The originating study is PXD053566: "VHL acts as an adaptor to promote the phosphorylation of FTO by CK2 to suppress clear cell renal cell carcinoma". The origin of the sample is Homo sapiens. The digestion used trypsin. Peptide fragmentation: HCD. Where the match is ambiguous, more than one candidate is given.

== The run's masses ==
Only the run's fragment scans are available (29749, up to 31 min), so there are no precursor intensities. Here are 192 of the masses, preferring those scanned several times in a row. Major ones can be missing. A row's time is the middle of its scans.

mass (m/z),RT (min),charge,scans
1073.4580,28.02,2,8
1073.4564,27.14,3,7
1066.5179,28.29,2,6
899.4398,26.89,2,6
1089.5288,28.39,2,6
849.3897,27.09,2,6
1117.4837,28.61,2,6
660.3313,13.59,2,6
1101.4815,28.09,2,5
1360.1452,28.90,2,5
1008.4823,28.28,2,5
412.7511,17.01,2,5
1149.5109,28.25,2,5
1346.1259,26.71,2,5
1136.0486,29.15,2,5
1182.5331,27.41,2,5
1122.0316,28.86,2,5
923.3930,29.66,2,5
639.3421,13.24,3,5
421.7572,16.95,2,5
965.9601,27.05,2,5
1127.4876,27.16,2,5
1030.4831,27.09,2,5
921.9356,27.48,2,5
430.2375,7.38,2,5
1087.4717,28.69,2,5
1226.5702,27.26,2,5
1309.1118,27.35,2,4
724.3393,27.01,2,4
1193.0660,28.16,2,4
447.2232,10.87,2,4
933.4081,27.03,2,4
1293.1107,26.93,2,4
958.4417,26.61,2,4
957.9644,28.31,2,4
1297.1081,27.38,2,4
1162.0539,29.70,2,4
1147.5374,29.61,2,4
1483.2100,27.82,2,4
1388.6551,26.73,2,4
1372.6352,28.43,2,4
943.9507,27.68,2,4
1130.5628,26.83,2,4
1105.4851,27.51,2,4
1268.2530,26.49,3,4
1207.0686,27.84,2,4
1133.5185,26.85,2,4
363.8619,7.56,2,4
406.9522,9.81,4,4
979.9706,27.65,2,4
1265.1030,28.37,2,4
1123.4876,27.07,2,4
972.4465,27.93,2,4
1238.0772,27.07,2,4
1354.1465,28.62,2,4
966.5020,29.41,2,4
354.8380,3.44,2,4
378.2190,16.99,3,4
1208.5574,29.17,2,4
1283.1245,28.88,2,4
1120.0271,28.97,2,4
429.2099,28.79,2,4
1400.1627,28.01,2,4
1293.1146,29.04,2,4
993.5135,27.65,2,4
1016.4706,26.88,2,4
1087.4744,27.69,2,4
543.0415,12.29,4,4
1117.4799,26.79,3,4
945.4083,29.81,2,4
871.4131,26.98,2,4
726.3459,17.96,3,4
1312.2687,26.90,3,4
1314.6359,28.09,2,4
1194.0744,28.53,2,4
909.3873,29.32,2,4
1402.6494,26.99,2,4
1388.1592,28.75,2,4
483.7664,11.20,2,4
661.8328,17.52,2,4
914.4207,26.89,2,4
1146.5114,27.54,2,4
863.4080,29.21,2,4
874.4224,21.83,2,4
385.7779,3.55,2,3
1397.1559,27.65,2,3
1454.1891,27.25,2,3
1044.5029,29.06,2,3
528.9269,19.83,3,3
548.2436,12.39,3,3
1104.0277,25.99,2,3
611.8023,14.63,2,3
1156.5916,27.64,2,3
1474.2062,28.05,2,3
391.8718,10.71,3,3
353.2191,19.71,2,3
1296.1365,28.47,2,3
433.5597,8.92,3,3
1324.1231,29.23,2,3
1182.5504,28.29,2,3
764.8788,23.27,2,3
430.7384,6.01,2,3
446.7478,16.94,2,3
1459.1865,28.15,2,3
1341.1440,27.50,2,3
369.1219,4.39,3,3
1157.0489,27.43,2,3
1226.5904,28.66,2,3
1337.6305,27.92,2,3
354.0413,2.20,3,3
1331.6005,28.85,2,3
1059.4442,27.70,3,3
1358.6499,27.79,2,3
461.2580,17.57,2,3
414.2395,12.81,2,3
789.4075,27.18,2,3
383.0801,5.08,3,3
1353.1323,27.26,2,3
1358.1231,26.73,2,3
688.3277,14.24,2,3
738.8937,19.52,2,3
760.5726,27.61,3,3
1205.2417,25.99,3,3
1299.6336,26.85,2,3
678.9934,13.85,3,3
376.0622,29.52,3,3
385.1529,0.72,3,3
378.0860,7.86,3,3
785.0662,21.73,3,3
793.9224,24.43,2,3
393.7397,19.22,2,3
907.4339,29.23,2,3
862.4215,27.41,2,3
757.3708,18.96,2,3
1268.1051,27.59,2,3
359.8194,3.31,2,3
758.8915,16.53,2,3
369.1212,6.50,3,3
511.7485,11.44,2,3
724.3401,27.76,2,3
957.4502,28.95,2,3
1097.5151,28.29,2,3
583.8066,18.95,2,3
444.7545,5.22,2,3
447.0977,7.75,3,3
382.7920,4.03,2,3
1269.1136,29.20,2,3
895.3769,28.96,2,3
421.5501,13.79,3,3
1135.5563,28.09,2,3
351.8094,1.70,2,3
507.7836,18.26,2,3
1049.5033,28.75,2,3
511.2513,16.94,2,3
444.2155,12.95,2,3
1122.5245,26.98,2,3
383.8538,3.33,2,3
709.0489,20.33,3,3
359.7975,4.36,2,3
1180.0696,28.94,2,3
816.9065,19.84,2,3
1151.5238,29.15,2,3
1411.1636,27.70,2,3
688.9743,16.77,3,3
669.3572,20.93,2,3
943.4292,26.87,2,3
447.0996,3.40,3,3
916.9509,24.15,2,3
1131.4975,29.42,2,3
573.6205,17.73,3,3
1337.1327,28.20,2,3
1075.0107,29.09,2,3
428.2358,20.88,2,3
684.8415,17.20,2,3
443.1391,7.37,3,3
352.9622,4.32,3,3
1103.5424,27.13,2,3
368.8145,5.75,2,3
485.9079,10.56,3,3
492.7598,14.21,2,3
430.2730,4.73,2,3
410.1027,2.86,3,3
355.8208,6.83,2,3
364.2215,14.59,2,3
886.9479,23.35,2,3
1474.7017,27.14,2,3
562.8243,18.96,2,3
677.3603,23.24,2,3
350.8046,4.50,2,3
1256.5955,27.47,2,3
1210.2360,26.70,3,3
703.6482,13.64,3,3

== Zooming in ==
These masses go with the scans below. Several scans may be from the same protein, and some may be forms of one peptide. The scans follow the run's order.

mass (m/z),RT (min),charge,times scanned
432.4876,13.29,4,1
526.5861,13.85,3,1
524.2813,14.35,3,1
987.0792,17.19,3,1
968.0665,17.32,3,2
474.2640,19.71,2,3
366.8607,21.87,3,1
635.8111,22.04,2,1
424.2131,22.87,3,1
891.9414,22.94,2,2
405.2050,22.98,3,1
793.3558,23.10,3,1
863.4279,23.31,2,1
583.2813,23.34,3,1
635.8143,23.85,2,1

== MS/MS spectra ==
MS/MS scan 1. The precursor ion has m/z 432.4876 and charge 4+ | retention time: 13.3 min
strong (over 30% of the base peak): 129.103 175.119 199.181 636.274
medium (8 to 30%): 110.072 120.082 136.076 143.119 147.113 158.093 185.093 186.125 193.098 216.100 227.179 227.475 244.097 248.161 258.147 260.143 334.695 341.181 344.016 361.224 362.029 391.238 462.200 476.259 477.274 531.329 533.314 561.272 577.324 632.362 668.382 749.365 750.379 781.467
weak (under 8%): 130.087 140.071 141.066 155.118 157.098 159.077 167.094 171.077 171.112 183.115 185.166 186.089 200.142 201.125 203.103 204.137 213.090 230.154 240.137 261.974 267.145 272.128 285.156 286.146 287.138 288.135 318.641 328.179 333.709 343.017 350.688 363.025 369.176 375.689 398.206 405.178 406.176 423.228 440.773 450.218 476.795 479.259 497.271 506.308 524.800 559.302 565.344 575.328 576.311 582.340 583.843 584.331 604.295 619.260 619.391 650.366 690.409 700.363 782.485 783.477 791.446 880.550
Sequence: KM(+15.99)EGVTNAVLHEVKR
Confidence: confident, 99%
Protein: Alpha-ketoglutarate-dependent dioxygenase FTO (FTO, Q9C0B1)
Fragment assignments:
| m/z | ion |
|---|---|
| 110.07 | immonium H |
| 158.09 | y1-NH3 |
| 175.12 | y1 |
| 258.15 | int(GVT) |
| 285.16 | int(NAV) |
| 287.14 | int(TNA) |
| 334.70 | y5(2+) |
| 341.18 | b3-CH4SO |
| 391.24 | y6(2+) |
| 398.21 | b4-CH4SO |
| 405.18 | b3 |
| 440.77 | y7(2+) |
| 462.20 | b4 |
| 479.26 | int(VLHE) |
| 497.27 | b5-CH4SO |
| 524.80 | y9-NH3(2+) |
| 531.33 | y4 |
| 533.31 | y9(2+) |
| 561.27 | b5 |
| 575.33 | y10-NH3(2+) |
| 576.31 | parent(3+) |
| 583.84 | y10(2+) |
| 650.37 | y5-H2O |
| 668.38 | y5 |
| 781.47 | y6 |
| 880.55 | y7 |

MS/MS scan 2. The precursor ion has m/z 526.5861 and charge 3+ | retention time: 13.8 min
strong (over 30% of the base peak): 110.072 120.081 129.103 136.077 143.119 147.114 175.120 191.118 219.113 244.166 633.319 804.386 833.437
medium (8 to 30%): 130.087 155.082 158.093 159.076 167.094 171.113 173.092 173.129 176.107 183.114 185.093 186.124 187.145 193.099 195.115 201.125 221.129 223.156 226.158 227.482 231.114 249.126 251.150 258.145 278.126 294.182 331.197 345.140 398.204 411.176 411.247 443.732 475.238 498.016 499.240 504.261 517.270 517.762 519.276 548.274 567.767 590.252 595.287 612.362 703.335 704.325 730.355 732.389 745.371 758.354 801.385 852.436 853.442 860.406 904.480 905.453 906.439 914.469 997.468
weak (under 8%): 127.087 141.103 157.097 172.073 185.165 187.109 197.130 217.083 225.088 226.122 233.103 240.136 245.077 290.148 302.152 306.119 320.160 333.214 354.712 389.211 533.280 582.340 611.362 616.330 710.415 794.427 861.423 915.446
Sequence: AVSWHHDENLVDR
Confidence: confident, 99%
Protein: Alpha-ketoglutarate-dependent dioxygenase FTO (FTO, Q9C0B1)
Fragment assignments:
| m/z | ion |
|---|---|
| 110.07 | immonium H |
| 143.12 | a2 |
| 158.09 | y1-NH3 |
| 171.11 | b2 |
| 175.12 | y1 |
| 240.14 | b3-H2O |
| 258.15 | b3 |
| 290.15 | y2 |
| 389.21 | y3 |
| 411.18 | int(SWH) |
| 499.24 | y8(2+) |
| 567.77 | y9(2+) |
| 616.33 | y5 |
| 704.33 | y11(2+) |
| 745.37 | y6 |
| 860.41 | y7 |
| 997.47 | y8 |

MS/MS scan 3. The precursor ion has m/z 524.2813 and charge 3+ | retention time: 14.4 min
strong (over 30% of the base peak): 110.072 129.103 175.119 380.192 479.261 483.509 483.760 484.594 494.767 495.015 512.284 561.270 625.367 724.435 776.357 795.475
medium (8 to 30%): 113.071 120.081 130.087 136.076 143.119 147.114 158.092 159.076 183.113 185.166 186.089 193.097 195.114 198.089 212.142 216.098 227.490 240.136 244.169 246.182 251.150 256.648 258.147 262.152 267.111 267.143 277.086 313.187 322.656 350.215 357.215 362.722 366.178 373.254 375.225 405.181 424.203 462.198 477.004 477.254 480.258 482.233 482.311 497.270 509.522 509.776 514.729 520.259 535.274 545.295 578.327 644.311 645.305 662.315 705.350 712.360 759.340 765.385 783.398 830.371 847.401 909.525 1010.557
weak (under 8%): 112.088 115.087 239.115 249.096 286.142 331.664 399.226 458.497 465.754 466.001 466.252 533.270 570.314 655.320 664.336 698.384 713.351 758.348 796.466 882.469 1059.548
Compared with scan 1, this peptide measures about 156.10 Da lighter. The peaks in common include that scan's b3, b4 and b5. Shifted by that mass, divided by the ion's charge: that scan's y4 to 375.23 (y3 here), y5 to 512.28 (y4 here), y5(2+) to 256.65 (y4(2+) here), y6 to 625.37 (y5 here), y6(2+) to 313.19 (y5(2+) here).
Sequence: KM(+15.99)EGVTNAVLHEVK
Confidence: confident, 99%
Protein: Alpha-ketoglutarate-dependent dioxygenase FTO (FTO, Q9C0B1)
Fragment assignments:
| m/z | ion |
|---|---|
| 110.07 | immonium H |
| 129.10 | y1-H2O |
| 130.09 | y1-NH3 |
| 147.11 | y1 |
| 212.14 | b2-CH4SO |
| 240.14 | int(GVT-H2O) |
| 246.18 | y2 |
| 256.65 | y4(2+) |
| 258.15 | int(GVT) |
| 286.14 | int(EGV) |
| 313.19 | y5(2+) |
| 322.66 | b6-H2O(2+) |
| 331.66 | b6(2+) |
| 357.22 | y3-H2O |
| 362.72 | y6(2+) |
| 366.18 | int(HEV) |
| 375.23 | y3 |
| 380.19 | int(LHE) |
| 405.18 | b3 |
| 424.20 | b8(2+) |
| 462.20 | b4 |
| 479.26 | int(VLHE) |
| 497.27 | y9-NH3(2+) |
| 512.28 | y4 |
| 561.27 | b5 |
| 625.37 | y5 |
| 644.31 | b6-H2O |
| 662.32 | b6 |
| 712.36 | b7-CH4SO |
| 713.35 | y13-NH3(2+) |
| 724.44 | y6 |
| 758.35 | b7-H2O |
| 759.34 | b7-NH3 |
| 776.36 | b7 |
| 783.40 | b8-CH4SO |
| 795.48 | y7 |
| 830.37 | b8-NH3 |
| 847.40 | b8 |
| 882.47 | b9-CH4SO |
| 909.53 | y8 |
| 1010.56 | y9 |
| 1059.55 | b10 |

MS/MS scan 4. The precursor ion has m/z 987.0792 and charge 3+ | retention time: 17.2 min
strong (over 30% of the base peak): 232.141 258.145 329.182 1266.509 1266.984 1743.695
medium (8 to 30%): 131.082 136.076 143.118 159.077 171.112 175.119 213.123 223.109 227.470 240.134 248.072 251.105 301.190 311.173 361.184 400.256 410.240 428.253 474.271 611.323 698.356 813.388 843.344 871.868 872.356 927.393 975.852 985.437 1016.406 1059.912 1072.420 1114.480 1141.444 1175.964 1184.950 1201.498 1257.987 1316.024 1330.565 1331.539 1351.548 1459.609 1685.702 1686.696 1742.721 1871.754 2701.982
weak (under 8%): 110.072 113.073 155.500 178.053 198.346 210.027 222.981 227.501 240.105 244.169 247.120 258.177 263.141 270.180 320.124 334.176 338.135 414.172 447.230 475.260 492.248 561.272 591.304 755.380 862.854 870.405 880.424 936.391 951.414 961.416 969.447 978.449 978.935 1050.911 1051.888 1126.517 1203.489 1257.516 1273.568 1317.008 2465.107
Sequence: SAVAVYSYSC(+57.02)EGPEEESED(+57.02)DSHLEGR
Confidence: tentative, 50%
Lower-ranked matches: SAVAVYSYSC(+57.02)EGPEEESEDD(+57.02)SHLEGR, doubtful, 20%
Protein: Alpha-ketoglutarate-dependent dioxygenase FTO (FTO, Q9C0B1), if the peptide is right
Fragment assignments for the leading candidate:
| m/z | ion |
|---|---|
| 110.07 | immonium H |
| 131.08 | a2 |
| 136.08 | immonium Y |
| 143.12 | int(AV-CO) |
| 159.08 | b2 |
| 171.11 | int(AV) |
| 175.12 | y1 |
| 223.11 | int(YS-CO) |
| 232.14 | y2 |
| 240.13 | b3-H2O |
| 248.07 | int(SC(+57.02)) |
| 251.11 | int(YS) |
| 258.15 | b3 |
| 263.14 | int(VY) |
| 270.18 | int(VAV) |
| 301.19 | a4 |
| 311.17 | b4-H2O |
| 320.12 | int(SYS-H2O) |
| 329.18 | b4 |
| 334.18 | int(AVY) |
| 338.14 | int(SYS) |
| 361.18 | y3 |
| 400.26 | a5 |
| 410.24 | b5-H2O |
| 428.25 | b5 |
| 474.27 | y4 |
| 591.30 | b6 |
| 611.32 | y5 |
| 698.36 | y6 |
| 813.39 | y7 |
| 843.34 | y14(2+) |
| 862.85 | y15-H2O(2+) |
| 871.87 | y15(2+) |
| 927.39 | y16-H2O(2+) |
| 936.39 | y16(2+) |
| 985.44 | y8 |
| 1016.41 | y17(2+) |
| 1050.91 | y18-H2O(2+) |
| 1059.91 | y18(2+) |
| 1114.48 | y9 |
| 1141.44 | y19(2+) |
| 1175.96 | y20-H2O(2+) |
| 1184.95 | y20(2+) |
| 1201.50 | y10 |
| 1257.99 | y21-NH3(2+) |
| 1266.51 | y21(2+) |
| 1316.02 | y22(2+) |
| 1330.57 | y11 |
| 1351.55 | y23(2+) |
| 1459.61 | y12 |
| 1685.70 | y14 |
| 1686.70 | y14 M+1 |
| 1742.72 | y15 |
| 1871.75 | y16 |

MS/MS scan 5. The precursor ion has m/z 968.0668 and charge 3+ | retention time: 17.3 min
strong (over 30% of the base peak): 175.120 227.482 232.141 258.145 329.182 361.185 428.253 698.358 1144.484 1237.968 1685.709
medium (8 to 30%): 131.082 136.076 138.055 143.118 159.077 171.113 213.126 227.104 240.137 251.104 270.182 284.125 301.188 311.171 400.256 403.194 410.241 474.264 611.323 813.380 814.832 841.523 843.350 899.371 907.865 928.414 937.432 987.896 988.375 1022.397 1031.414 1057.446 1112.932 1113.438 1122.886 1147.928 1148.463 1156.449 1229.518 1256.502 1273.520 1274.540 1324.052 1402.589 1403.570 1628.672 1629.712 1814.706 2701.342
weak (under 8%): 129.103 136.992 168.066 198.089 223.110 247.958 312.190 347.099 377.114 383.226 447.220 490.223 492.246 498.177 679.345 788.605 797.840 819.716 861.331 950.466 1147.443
Sequence: SAVAVYSYSC(+57.02)EGPEEESEDDSHLEGR
Confidence: confident, 99%
Protein: Alpha-ketoglutarate-dependent dioxygenase FTO (FTO, Q9C0B1)
Fragment assignments:
| m/z | ion |
|---|---|
| 131.08 | a2 |
| 136.08 | immonium Y |
| 143.12 | int(AV-CO) |
| 159.08 | b2 |
| 171.11 | int(AV) |
| 175.12 | y1 |
| 223.11 | int(YS-CO) |
| 227.10 | int(PE) |
| 232.14 | y2 |
| 240.14 | b3-H2O |
| 251.10 | int(YS) |
| 258.15 | b3 |
| 270.18 | int(VAV) |
| 284.13 | int(EGP) |
| 301.19 | a4 |
| 311.17 | b4-H2O |
| 329.18 | b4 |
| 347.10 | int(C(+57.02)EG) |
| 361.19 | y3 |
| 377.11 | int(SC(+57.02)E) |
| 400.26 | a5 |
| 410.24 | b5-H2O |
| 428.25 | b5 |
| 474.26 | y4 |
| 611.32 | y5 |
| 698.36 | y6 |
| 813.38 | y7 |
| 814.83 | y14(2+) |
| 843.35 | y15(2+) |
| 899.37 | y16-NH3(2+) |
| 907.87 | y16(2+) |
| 928.41 | y8 |
| 987.90 | y17(2+) |
| 1022.40 | y18-H2O(2+) |
| 1031.41 | y18(2+) |
| 1057.45 | y9 |
| 1112.93 | y19(2+) |
| 1113.44 | y19(2+) M+1 |
| 1144.48 | y10 |
| 1147.44 | y20-H2O(2+) |
| 1147.93 | y20-NH3(2+) |
| 1156.45 | y20(2+) |
| 1237.97 | y21(2+) |
| 1256.50 | b12-H2O |
| 1273.52 | y11 |
| 1274.54 | b12 |
| 1402.59 | y12 |
| 1628.67 | y14 |
| 1685.71 | y15 |
| 1814.71 | y16 |

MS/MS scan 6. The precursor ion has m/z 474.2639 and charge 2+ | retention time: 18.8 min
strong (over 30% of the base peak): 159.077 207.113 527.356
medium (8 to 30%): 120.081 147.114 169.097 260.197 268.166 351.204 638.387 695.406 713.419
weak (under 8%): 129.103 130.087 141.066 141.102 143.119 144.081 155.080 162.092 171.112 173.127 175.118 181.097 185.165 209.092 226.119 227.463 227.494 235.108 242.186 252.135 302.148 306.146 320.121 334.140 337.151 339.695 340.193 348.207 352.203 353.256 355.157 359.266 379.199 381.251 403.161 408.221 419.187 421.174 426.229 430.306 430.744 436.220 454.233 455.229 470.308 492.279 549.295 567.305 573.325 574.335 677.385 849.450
Sequence: SFE(+57.02)PAVLK
Confidence: fairly confident, 90%
Protein: Alpha-ketoglutarate-dependent dioxygenase FTO (FTO, Q9C0B1)
Fragment assignments:
| m/z | ion |
|---|---|
| 120.08 | immonium F |
| 129.10 | y1-H2O |
| 130.09 | y1-NH3 |
| 141.10 | int(PA-CO) |
| 143.12 | int(AV-CO) |
| 147.11 | y1 |
| 169.10 | int(PA) |
| 171.11 | int(AV) |
| 207.11 | a2 |
| 235.11 | b2 |
| 242.19 | y2-H2O |
| 260.20 | y2 |
| 268.17 | int(PAV) |
| 306.15 | int(FE(+57.02)-CO) |
| 334.14 | int(FE(+57.02)) |
| 348.21 | y6-H2O(2+) |
| 359.27 | y3 |
| 381.25 | int(PAVL) |
| 403.16 | b3-H2O |
| 421.17 | b3 |
| 430.31 | y4 |
| 430.74 | y7(2+) |
| 454.23 | int(E(+57.02)PAV) |
| 527.36 | y5 |
| 695.41 | y6-H2O |
| 713.42 | y6 |

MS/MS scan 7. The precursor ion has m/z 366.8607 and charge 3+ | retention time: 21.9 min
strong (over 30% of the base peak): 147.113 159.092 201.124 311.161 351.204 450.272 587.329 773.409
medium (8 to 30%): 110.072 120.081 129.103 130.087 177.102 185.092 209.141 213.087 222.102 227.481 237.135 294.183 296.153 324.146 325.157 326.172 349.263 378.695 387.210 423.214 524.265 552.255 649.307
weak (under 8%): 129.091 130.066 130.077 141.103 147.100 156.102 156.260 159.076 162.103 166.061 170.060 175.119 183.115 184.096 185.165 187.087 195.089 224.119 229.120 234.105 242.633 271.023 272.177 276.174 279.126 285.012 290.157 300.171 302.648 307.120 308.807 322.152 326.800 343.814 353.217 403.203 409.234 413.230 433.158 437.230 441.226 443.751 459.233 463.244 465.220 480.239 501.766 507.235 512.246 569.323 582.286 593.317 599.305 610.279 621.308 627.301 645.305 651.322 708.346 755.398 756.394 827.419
Sequence: PDIWHVGFK
Confidence: confident, 99%
Protein: Alpha-ketoglutarate-dependent dioxygenase FTO (FTO, Q9C0B1)
Fragment assignments:
| m/z | ion |
|---|---|
| 110.07 | immonium H |
| 120.08 | immonium F |
| 129.10 | y1-H2O |
| 130.09 | y1-NH3 |
| 147.11 | y1 |
| 159.09 | immonium W |
| 185.09 | a2 |
| 201.12 | int(DI-CO) |
| 209.14 | int(HV-CO) |
| 213.09 | b2 |
| 229.12 | int(DI) |
| 237.14 | int(HV) |
| 272.18 | int(IW-CO) |
| 294.18 | y2 |
| 296.15 | int(WH-CO) |
| 300.17 | int(IW) |
| 324.15 | int(WH) |
| 325.16 | b5(2+) |
| 326.17 | b3 |
| 351.20 | y3 |
| 378.70 | y6-NH3(2+) |
| 387.21 | y6(2+) |
| 403.20 | b7(2+) |
| 423.21 | int(WHV) |
| 437.23 | int(IWH) |
| 441.23 | int(HVGF) |
| 443.75 | y7(2+) |
| 450.27 | y4 |
| 480.24 | int(WHVG) |
| 512.25 | b4 |
| 552.26 | int(DIWH) |
| 587.33 | y5 |
| 649.31 | b5 |
| 756.39 | y6-NH3 |
| 773.41 | y6 |

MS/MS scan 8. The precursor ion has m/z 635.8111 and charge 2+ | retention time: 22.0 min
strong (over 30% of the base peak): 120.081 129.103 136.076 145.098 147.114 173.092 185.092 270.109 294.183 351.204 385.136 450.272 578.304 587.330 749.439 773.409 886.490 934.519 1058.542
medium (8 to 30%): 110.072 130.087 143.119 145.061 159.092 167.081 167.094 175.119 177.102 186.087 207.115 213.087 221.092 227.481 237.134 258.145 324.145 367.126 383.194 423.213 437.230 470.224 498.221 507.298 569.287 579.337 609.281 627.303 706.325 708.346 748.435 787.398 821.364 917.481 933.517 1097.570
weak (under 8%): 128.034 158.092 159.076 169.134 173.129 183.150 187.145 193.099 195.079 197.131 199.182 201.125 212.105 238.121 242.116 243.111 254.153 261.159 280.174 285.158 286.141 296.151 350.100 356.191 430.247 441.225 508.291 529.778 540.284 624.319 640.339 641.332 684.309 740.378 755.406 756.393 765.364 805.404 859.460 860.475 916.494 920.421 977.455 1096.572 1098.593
Sequence: none found

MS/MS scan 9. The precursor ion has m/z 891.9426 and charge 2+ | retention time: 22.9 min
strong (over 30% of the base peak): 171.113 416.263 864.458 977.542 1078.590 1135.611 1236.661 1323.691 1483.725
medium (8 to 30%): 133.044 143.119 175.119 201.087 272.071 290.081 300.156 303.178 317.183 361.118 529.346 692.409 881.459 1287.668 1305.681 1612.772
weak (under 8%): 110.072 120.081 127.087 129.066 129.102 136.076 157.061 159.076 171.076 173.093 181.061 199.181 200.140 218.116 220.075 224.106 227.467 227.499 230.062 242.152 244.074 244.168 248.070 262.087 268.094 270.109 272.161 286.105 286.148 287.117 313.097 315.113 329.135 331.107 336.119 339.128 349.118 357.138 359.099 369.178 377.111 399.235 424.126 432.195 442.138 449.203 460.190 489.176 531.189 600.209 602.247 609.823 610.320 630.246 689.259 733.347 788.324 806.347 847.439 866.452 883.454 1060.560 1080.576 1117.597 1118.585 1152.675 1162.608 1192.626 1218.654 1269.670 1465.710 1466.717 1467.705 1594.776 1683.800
Sequence: VAEC(+57.02)STGTLD(+57.02)YILQR
Confidence: fairly confident, 90%
Protein: Alpha-ketoglutarate-dependent dioxygenase FTO (FTO, Q9C0B1)
Fragment assignments:
| m/z | ion |
|---|---|
| 133.04 | immonium C(cam) |
| 136.08 | immonium Y |
| 143.12 | a2 |
| 159.08 | int(TG) |
| 171.11 | b2 |
| 173.09 | int(AE-CO) |
| 175.12 | y1 |
| 201.09 | int(AE) |
| 220.08 | int(C(+57.02)S-CO) |
| 230.06 | int(C(+57.02)S-H2O) |
| 242.15 | int(LQ) |
| 248.07 | int(C(+57.02)S) |
| 262.09 | int(EC(+57.02)-CO) |
| 272.07 | int(EC(+57.02)-H2O) |
| 272.16 | a3 |
| 286.15 | y2-NH3 |
| 290.08 | int(EC(+57.02)) |
| 300.16 | b3 |
| 303.18 | y2 |
| 331.11 | int(C(+57.02)ST-H2O) |
| 336.12 | int(D(+57.02)Y) |
| 349.12 | int(C(+57.02)ST) |
| 361.12 | int(AEC(+57.02)) |
| 377.11 | int(EC(+57.02)S) |
| 399.24 | y3-NH3 |
| 416.26 | y3 |
| 432.20 | a4 |
| 449.20 | int(LD(+57.02)Y) |
| 460.19 | b4 |
| 529.35 | y4 |
| 609.82 | y10-H2O(2+) |
| 610.32 | y10-NH3(2+) |
| 692.41 | y5 |
| 788.32 | b8-H2O |
| 847.44 | y6-NH3 |
| 864.46 | y6 |
| 977.54 | y7 |
| 1078.59 | y8 |
| 1117.60 | y9-H2O |
| 1118.59 | y9-NH3 |
| 1135.61 | y9 |
| 1218.65 | y10-H2O |
| 1236.66 | y10 |
| 1305.68 | y11-H2O |
| 1323.69 | y11 |
| 1465.71 | y12-H2O |
| 1466.72 | y12-H2O M+1 |
| 1483.73 | y12 |
| 1612.77 | y13 |
| 1683.80 | y14 |

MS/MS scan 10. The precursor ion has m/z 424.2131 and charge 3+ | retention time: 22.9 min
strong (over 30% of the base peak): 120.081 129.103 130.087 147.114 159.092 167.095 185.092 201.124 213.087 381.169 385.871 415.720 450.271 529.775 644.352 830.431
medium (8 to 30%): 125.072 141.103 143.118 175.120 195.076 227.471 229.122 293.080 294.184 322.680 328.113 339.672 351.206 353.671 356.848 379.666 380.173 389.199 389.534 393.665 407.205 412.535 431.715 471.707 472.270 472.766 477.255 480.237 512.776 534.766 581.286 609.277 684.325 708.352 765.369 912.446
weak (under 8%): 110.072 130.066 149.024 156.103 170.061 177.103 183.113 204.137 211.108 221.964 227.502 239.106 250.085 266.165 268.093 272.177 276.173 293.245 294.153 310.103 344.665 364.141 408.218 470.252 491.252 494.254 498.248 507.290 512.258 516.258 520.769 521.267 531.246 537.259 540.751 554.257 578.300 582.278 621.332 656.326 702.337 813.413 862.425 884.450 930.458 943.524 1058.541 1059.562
Against scan 7, the neutral mass is about 172.06 Da heavier. Recurring here: scan 7's y1, y2, y3 and y4. Moved by the same mass, divided by the ion's charge: that scan's y7(2+) to 529.78 (y8(2+) here).
Sequence: DPDIWH(+57.02)VGFK
Confidence: leaning, 75%
Protein: Alpha-ketoglutarate-dependent dioxygenase FTO (FTO, Q9C0B1), if the peptide is right
Fragment assignments:
| m/z | ion |
|---|---|
| 110.07 | immonium H |
| 120.08 | immonium F |
| 129.10 | y1-H2O |
| 130.09 | y1-NH3 |
| 147.11 | y1 |
| 159.09 | immonium W |
| 185.09 | a2 |
| 195.08 | b2-H2O |
| 213.09 | b2 |
| 276.17 | y2-H2O |
| 294.18 | y2 |
| 310.10 | b3-H2O |
| 322.68 | y5(2+) |
| 328.11 | b3 |
| 351.21 | y3 |
| 381.17 | int(WH(+57.02)) |
| 385.87 | y9(3+) |
| 407.21 | y6-NH3(2+) |
| 415.72 | y6(2+) |
| 450.27 | y4 |
| 480.24 | int(WH(+57.02)V) |
| 494.25 | int(IWH(+57.02)) |
| 498.25 | int(H(+57.02)VGF) |
| 520.77 | y8-H2O(2+) |
| 521.27 | y8-NH3(2+) |
| 529.78 | y8(2+) |
| 537.26 | int(WH(+57.02)VG) |
| 578.30 | y9(2+) |
| 609.28 | b5-H2O |
| 644.35 | y5 |
| 813.41 | y6-NH3 |
| 830.43 | y6 |
| 943.52 | y7 |
| 1058.54 | y8 |

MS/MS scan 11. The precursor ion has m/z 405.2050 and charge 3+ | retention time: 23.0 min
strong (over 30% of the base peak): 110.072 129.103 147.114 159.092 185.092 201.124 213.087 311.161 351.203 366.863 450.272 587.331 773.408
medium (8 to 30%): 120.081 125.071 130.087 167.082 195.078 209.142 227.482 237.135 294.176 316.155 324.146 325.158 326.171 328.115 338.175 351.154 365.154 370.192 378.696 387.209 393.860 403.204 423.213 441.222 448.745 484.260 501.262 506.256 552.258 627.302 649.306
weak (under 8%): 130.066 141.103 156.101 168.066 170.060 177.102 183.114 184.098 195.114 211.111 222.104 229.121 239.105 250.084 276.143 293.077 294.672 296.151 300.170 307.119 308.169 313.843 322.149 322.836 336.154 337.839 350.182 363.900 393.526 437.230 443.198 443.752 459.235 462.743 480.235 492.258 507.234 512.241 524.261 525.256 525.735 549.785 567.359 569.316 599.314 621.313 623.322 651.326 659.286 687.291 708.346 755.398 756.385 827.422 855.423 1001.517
Against scan 7, the neutral mass is about 115.03 Da heavier. The peaks in common include scan 7's y1, y2, y3, y4, y5, y6, y6(2+) and y7(2+). Moved by the same mass: that scan's b2 to 328.12 (b3 here).
Sequence: DPDIWHVGFK
Confidence: confident, 99%
Protein: Alpha-ketoglutarate-dependent dioxygenase FTO (FTO, Q9C0B1)
Fragment assignments:
| m/z | ion |
|---|---|
| 110.07 | immonium H |
| 120.08 | immonium F |
| 129.10 | y1-H2O |
| 130.09 | y1-NH3 |
| 147.11 | y1 |
| 159.09 | immonium W |
| 185.09 | a2 |
| 195.08 | b2-H2O |
| 213.09 | b2 |
| 237.14 | int(HV) |
| 294.18 | y2 |
| 296.15 | int(WH-CO) |
| 300.17 | int(IW) |
| 324.15 | int(WH) |
| 326.17 | int(PDI) |
| 328.12 | b3 |
| 351.20 | y3 |
| 366.86 | y9(3+) |
| 378.70 | y6-NH3(2+) |
| 387.21 | y6(2+) |
| 423.21 | int(WHV) |
| 437.23 | int(IWH) |
| 441.22 | int(HVGF) |
| 443.75 | y7(2+) |
| 450.27 | y4 |
| 480.24 | int(WHVG) |
| 492.26 | y8-H2O(2+) |
| 501.26 | y8(2+) |
| 549.79 | y9(2+) |
| 552.26 | int(DIWH) |
| 587.33 | y5 |
| 649.31 | int(PDIWH) |
| 756.39 | y6-NH3 |
| 773.41 | y6 |
| 1001.52 | y8 |

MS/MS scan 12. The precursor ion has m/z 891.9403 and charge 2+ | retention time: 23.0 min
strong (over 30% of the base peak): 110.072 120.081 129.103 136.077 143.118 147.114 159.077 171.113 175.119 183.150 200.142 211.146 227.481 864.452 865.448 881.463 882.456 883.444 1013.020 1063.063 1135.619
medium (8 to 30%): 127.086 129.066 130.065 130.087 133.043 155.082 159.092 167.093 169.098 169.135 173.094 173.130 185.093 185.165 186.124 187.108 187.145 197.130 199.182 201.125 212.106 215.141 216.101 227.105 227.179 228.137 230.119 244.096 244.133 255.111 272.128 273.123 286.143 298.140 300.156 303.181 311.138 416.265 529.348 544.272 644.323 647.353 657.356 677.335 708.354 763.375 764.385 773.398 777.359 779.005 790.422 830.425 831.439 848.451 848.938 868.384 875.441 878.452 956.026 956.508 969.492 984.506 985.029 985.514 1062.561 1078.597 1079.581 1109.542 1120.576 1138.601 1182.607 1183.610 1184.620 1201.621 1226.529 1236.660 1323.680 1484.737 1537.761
The same precursor as scan 9 and at about the same time. Shared peaks include that scan's y2, y3, y4, y6, y8, y9, y10 and y11.
Sequence: VAEC(+57.02)STGTLD(+57.02)YILQR
Confidence: leaning, 75%
Protein: Alpha-ketoglutarate-dependent dioxygenase FTO (FTO, Q9C0B1), if the peptide is right
Fragment assignments:
| m/z | ion |
|---|---|
| 133.04 | immonium C(cam) |
| 136.08 | immonium Y |
| 143.12 | a2 |
| 171.11 | b2 |
| 175.12 | y1 |
| 300.16 | b3 |
| 303.18 | y2 |
| 416.27 | y3 |
| 529.35 | y4 |
| 864.45 | y6 |
| 865.45 | y6 M+1 |
| 1078.60 | y8 |
| 1135.62 | y9 |
| 1236.66 | y10 |
| 1323.68 | y11 |

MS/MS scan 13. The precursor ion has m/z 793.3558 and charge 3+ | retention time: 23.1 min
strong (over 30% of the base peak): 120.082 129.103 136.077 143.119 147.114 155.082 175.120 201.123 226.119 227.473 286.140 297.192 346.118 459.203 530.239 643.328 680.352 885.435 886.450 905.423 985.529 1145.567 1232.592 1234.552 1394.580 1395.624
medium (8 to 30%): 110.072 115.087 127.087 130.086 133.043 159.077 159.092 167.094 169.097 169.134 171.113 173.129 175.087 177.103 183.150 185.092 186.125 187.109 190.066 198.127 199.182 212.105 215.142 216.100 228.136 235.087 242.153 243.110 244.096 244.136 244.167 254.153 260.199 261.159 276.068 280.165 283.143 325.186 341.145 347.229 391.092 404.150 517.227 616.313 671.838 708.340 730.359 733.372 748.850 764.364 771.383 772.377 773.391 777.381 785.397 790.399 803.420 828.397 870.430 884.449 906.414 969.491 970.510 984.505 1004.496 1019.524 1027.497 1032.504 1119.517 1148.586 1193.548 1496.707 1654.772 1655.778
Sequence: (+57.02)-C(+57.02)QLALQNVC(+57.02)DDVDNDDVSLK
Confidence: leaning, 75%
Protein: Alpha-ketoglutarate-dependent dioxygenase FTO (FTO, Q9C0B1), if the peptide is right
Fragment assignments:
| m/z | ion |
|---|---|
| 129.10 | y1-H2O |
| 130.09 | y1-NH3 |
| 133.04 | immonium C(cam) |
| 147.11 | y1 |
| 190.07 | a1 |
| 215.14 | y4-NH3(2+) |
| 260.20 | y2 |
| 346.12 | b2 |
| 347.23 | y3 |
| 391.09 | int(C(+57.02)DD) |
| 459.20 | b3 |
| 530.24 | b4 |
| 643.33 | b5 |
| 771.38 | b6 |
| 772.38 | y7-H2O |
| 790.40 | y7 |
| 885.44 | b7 |
| 905.42 | y8 |
| 984.51 | b8 |
| 1004.50 | y9 |
| 1119.52 | y10 |
| 1234.55 | y11 |
| 1394.58 | y12 |

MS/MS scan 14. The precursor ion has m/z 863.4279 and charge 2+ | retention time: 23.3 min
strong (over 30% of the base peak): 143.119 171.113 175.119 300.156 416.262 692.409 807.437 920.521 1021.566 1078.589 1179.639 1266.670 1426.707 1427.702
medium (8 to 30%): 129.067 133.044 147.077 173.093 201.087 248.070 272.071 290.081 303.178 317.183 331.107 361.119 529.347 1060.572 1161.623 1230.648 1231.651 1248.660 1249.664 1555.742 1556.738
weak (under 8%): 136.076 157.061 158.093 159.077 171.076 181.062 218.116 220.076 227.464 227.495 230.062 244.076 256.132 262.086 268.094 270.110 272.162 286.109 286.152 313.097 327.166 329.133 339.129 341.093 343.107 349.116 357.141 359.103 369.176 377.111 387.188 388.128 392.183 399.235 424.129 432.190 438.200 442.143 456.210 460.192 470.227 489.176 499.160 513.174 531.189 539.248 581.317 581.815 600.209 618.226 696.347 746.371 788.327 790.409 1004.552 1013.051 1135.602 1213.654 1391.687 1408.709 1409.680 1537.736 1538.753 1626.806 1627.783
Relative to scan 9, the neutral mass is about 57.03 Da lighter. The peaks in common include that scan's b2, b3, b4, y1, y2, y3, y4 and y5. Moved by the same mass: that scan's y6 to 807.44, y7 to 920.52, y8 to 1021.57, y9 to 1078.59, y10 to 1179.64.
Sequence: VAEC(+57.02)STGTLDYILQR
Confidence: confident, 99%
Protein: Alpha-ketoglutarate-dependent dioxygenase FTO (FTO, Q9C0B1)
Fragment assignments:
| m/z | ion |
|---|---|
| 133.04 | immonium C(cam) |
| 136.08 | immonium Y |
| 143.12 | a2 |
| 158.09 | y1-NH3 |
| 159.08 | int(TG) |
| 171.11 | b2 |
| 173.09 | int(AE-CO) |
| 175.12 | y1 |
| 201.09 | int(AE) |
| 220.08 | int(C(+57.02)S-CO) |
| 248.07 | int(C(+57.02)S) |
| 262.09 | int(EC(+57.02)-CO) |
| 272.07 | int(EC(+57.02)-H2O) |
| 272.16 | a3 |
| 286.15 | y2-NH3 |
| 290.08 | int(EC(+57.02)) |
| 300.16 | b3 |
| 303.18 | y2 |
| 331.11 | int(C(+57.02)ST-H2O) |
| 343.11 | int(AEC(+57.02)-H2O) |
| 349.12 | int(C(+57.02)ST) |
| 359.10 | int(EC(+57.02)S-H2O) |
| 361.12 | int(AEC(+57.02)) |
| 377.11 | int(EC(+57.02)S) |
| 387.19 | int(GTLD) |
| 392.18 | int(LDY) |
| 399.24 | y3-NH3 |
| 416.26 | y3 |
| 432.19 | a4 |
| 460.19 | b4 |
| 529.35 | y4 |
| 581.32 | y10-H2O(2+) |
| 581.82 | y10-NH3(2+) |
| 692.41 | y5 |
| 788.33 | b8-H2O |
| 790.41 | y6-NH3 |
| 807.44 | y6 |
| 920.52 | y7 |
| 1004.55 | y8-NH3 |
| 1021.57 | y8 |
| 1060.57 | y9-H2O |
| 1078.59 | y9 |
| 1161.62 | y10-H2O |
| 1179.64 | y10 |
| 1248.66 | y11-H2O |
| 1249.66 | y11-H2O M+1 |
| 1266.67 | y11 |
| 1409.68 | y12-NH3 |
| 1426.71 | y12 |
| 1427.70 | y12 M+1 |
| 1537.74 | y13-H2O |
| 1555.74 | y13 |
| 1556.74 | y13 M+1 |

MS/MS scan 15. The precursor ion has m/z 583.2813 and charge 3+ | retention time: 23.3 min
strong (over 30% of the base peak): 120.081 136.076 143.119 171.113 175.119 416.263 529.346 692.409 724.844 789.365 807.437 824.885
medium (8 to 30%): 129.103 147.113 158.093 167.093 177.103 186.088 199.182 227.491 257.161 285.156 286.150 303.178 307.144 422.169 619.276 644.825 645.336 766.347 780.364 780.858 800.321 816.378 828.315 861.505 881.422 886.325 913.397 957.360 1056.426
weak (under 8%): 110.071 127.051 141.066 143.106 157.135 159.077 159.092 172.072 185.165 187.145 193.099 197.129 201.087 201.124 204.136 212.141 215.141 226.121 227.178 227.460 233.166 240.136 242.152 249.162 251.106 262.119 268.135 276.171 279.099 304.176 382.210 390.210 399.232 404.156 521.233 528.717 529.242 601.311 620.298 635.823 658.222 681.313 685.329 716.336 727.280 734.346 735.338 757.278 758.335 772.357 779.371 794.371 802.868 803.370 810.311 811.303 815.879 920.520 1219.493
Sequence: no peptide assigned

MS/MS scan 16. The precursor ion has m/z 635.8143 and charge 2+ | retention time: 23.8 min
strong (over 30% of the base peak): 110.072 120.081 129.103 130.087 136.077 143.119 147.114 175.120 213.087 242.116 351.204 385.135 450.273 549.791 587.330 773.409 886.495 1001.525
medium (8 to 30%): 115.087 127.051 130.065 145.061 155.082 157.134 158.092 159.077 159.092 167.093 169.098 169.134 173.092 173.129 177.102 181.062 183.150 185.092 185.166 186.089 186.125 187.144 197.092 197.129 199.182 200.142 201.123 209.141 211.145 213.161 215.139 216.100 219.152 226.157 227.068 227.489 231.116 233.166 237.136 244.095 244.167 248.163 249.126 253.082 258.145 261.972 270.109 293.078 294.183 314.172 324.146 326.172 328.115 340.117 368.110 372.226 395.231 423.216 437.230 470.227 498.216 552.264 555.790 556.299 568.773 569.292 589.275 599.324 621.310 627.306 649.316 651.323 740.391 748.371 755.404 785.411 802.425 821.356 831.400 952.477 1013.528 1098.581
Against scan 11, this peptide measures about 57.02 Da heavier. Recurring here: that scan's y1, y2, y3, y4, y5, y6, y8 and y9(2+). Shifted by that mass: scan 11's b2 to 270.11, b3 to 385.14.
Sequence: D(+57.02)PDIWHVGFK
Confidence: tentative, 60%
Lower-ranked matches: (+57.02)-DPDIWHVGFK, doubtful, 30%
Protein: Alpha-ketoglutarate-dependent dioxygenase FTO (FTO, Q9C0B1)
Fragment assignments for the leading candidate:
| m/z | ion |
|---|---|
| 110.07 | immonium H |
| 120.08 | immonium F |
| 129.10 | y1-H2O |
| 130.09 | y1-NH3 |
| 145.06 | a1 |
| 147.11 | y1 |
| 159.09 | immonium W |
| 185.09 | int(PD-CO) |
| 209.14 | int(HV-CO) |
| 213.09 | int(PD) |
| 237.14 | int(HV) |
| 242.12 | a2 |
| 270.11 | b2 |
| 294.18 | y2 |
| 324.15 | int(WH) |
| 326.17 | int(PDI) |
| 351.20 | y3 |
| 385.14 | b3 |
| 423.22 | int(WHV) |
| 437.23 | int(IWH) |
| 450.27 | y4 |
| 470.23 | a4 |
| 498.22 | b4 |
| 549.79 | y9(2+) |
| 587.33 | y5 |
| 627.31 | parent-NH3(2+) |
| 773.41 | y6 |
| 821.36 | b6 |
| 886.50 | y7 |
| 1001.53 | y8 |
| 1098.58 | y9 |

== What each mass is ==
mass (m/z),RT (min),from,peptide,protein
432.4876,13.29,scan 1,KM(+15.99)EGVTNAVLHEVKR,FTO
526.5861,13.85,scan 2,AVSWHHDENLVDR,FTO
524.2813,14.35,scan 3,KM(+15.99)EGVTNAVLHEVK,FTO
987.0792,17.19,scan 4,SAVAVYSYSC(+57.02)EGPEEESED(+57.02)DSHLEGR (only a guess),"FTO, if the peptide is right"
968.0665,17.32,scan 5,SAVAVYSYSC(+57.02)EGPEEESEDDSHLEGR,FTO
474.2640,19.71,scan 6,SFE(+57.02)PAVLK,FTO
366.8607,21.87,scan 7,PDIWHVGFK,FTO
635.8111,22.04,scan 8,unassigned,-
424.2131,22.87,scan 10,DPDIWH(+57.02)VGFK (uncertain),"FTO, if the peptide is right"
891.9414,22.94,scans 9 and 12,VAEC(+57.02)STGTLD(+57.02)YILQR,FTO
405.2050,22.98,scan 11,DPDIWHVGFK,FTO
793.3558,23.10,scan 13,(+57.02)-C(+57.02)QLALQNVC(+57.02)DDVDNDDVSLK (uncertain),"FTO, if the peptide is right"
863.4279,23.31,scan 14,VAEC(+57.02)STGTLDYILQR,FTO
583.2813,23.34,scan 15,unassigned,-
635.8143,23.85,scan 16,D(+57.02)PDIWHVGFK (site uncertain),FTO

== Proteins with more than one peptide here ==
- Scans 1, 2, 3, 5, 6, 7, 9, 11, 14 and 16: 8 peptides of Alpha-ketoglutarate-dependent dioxygenase FTO (FTO, Q9C0B1). These scans cover residues 227-275, 323-337, 358-365 and 409-423 of its 505 residues. Scans 4, 10, 12 and 13 may belong here too.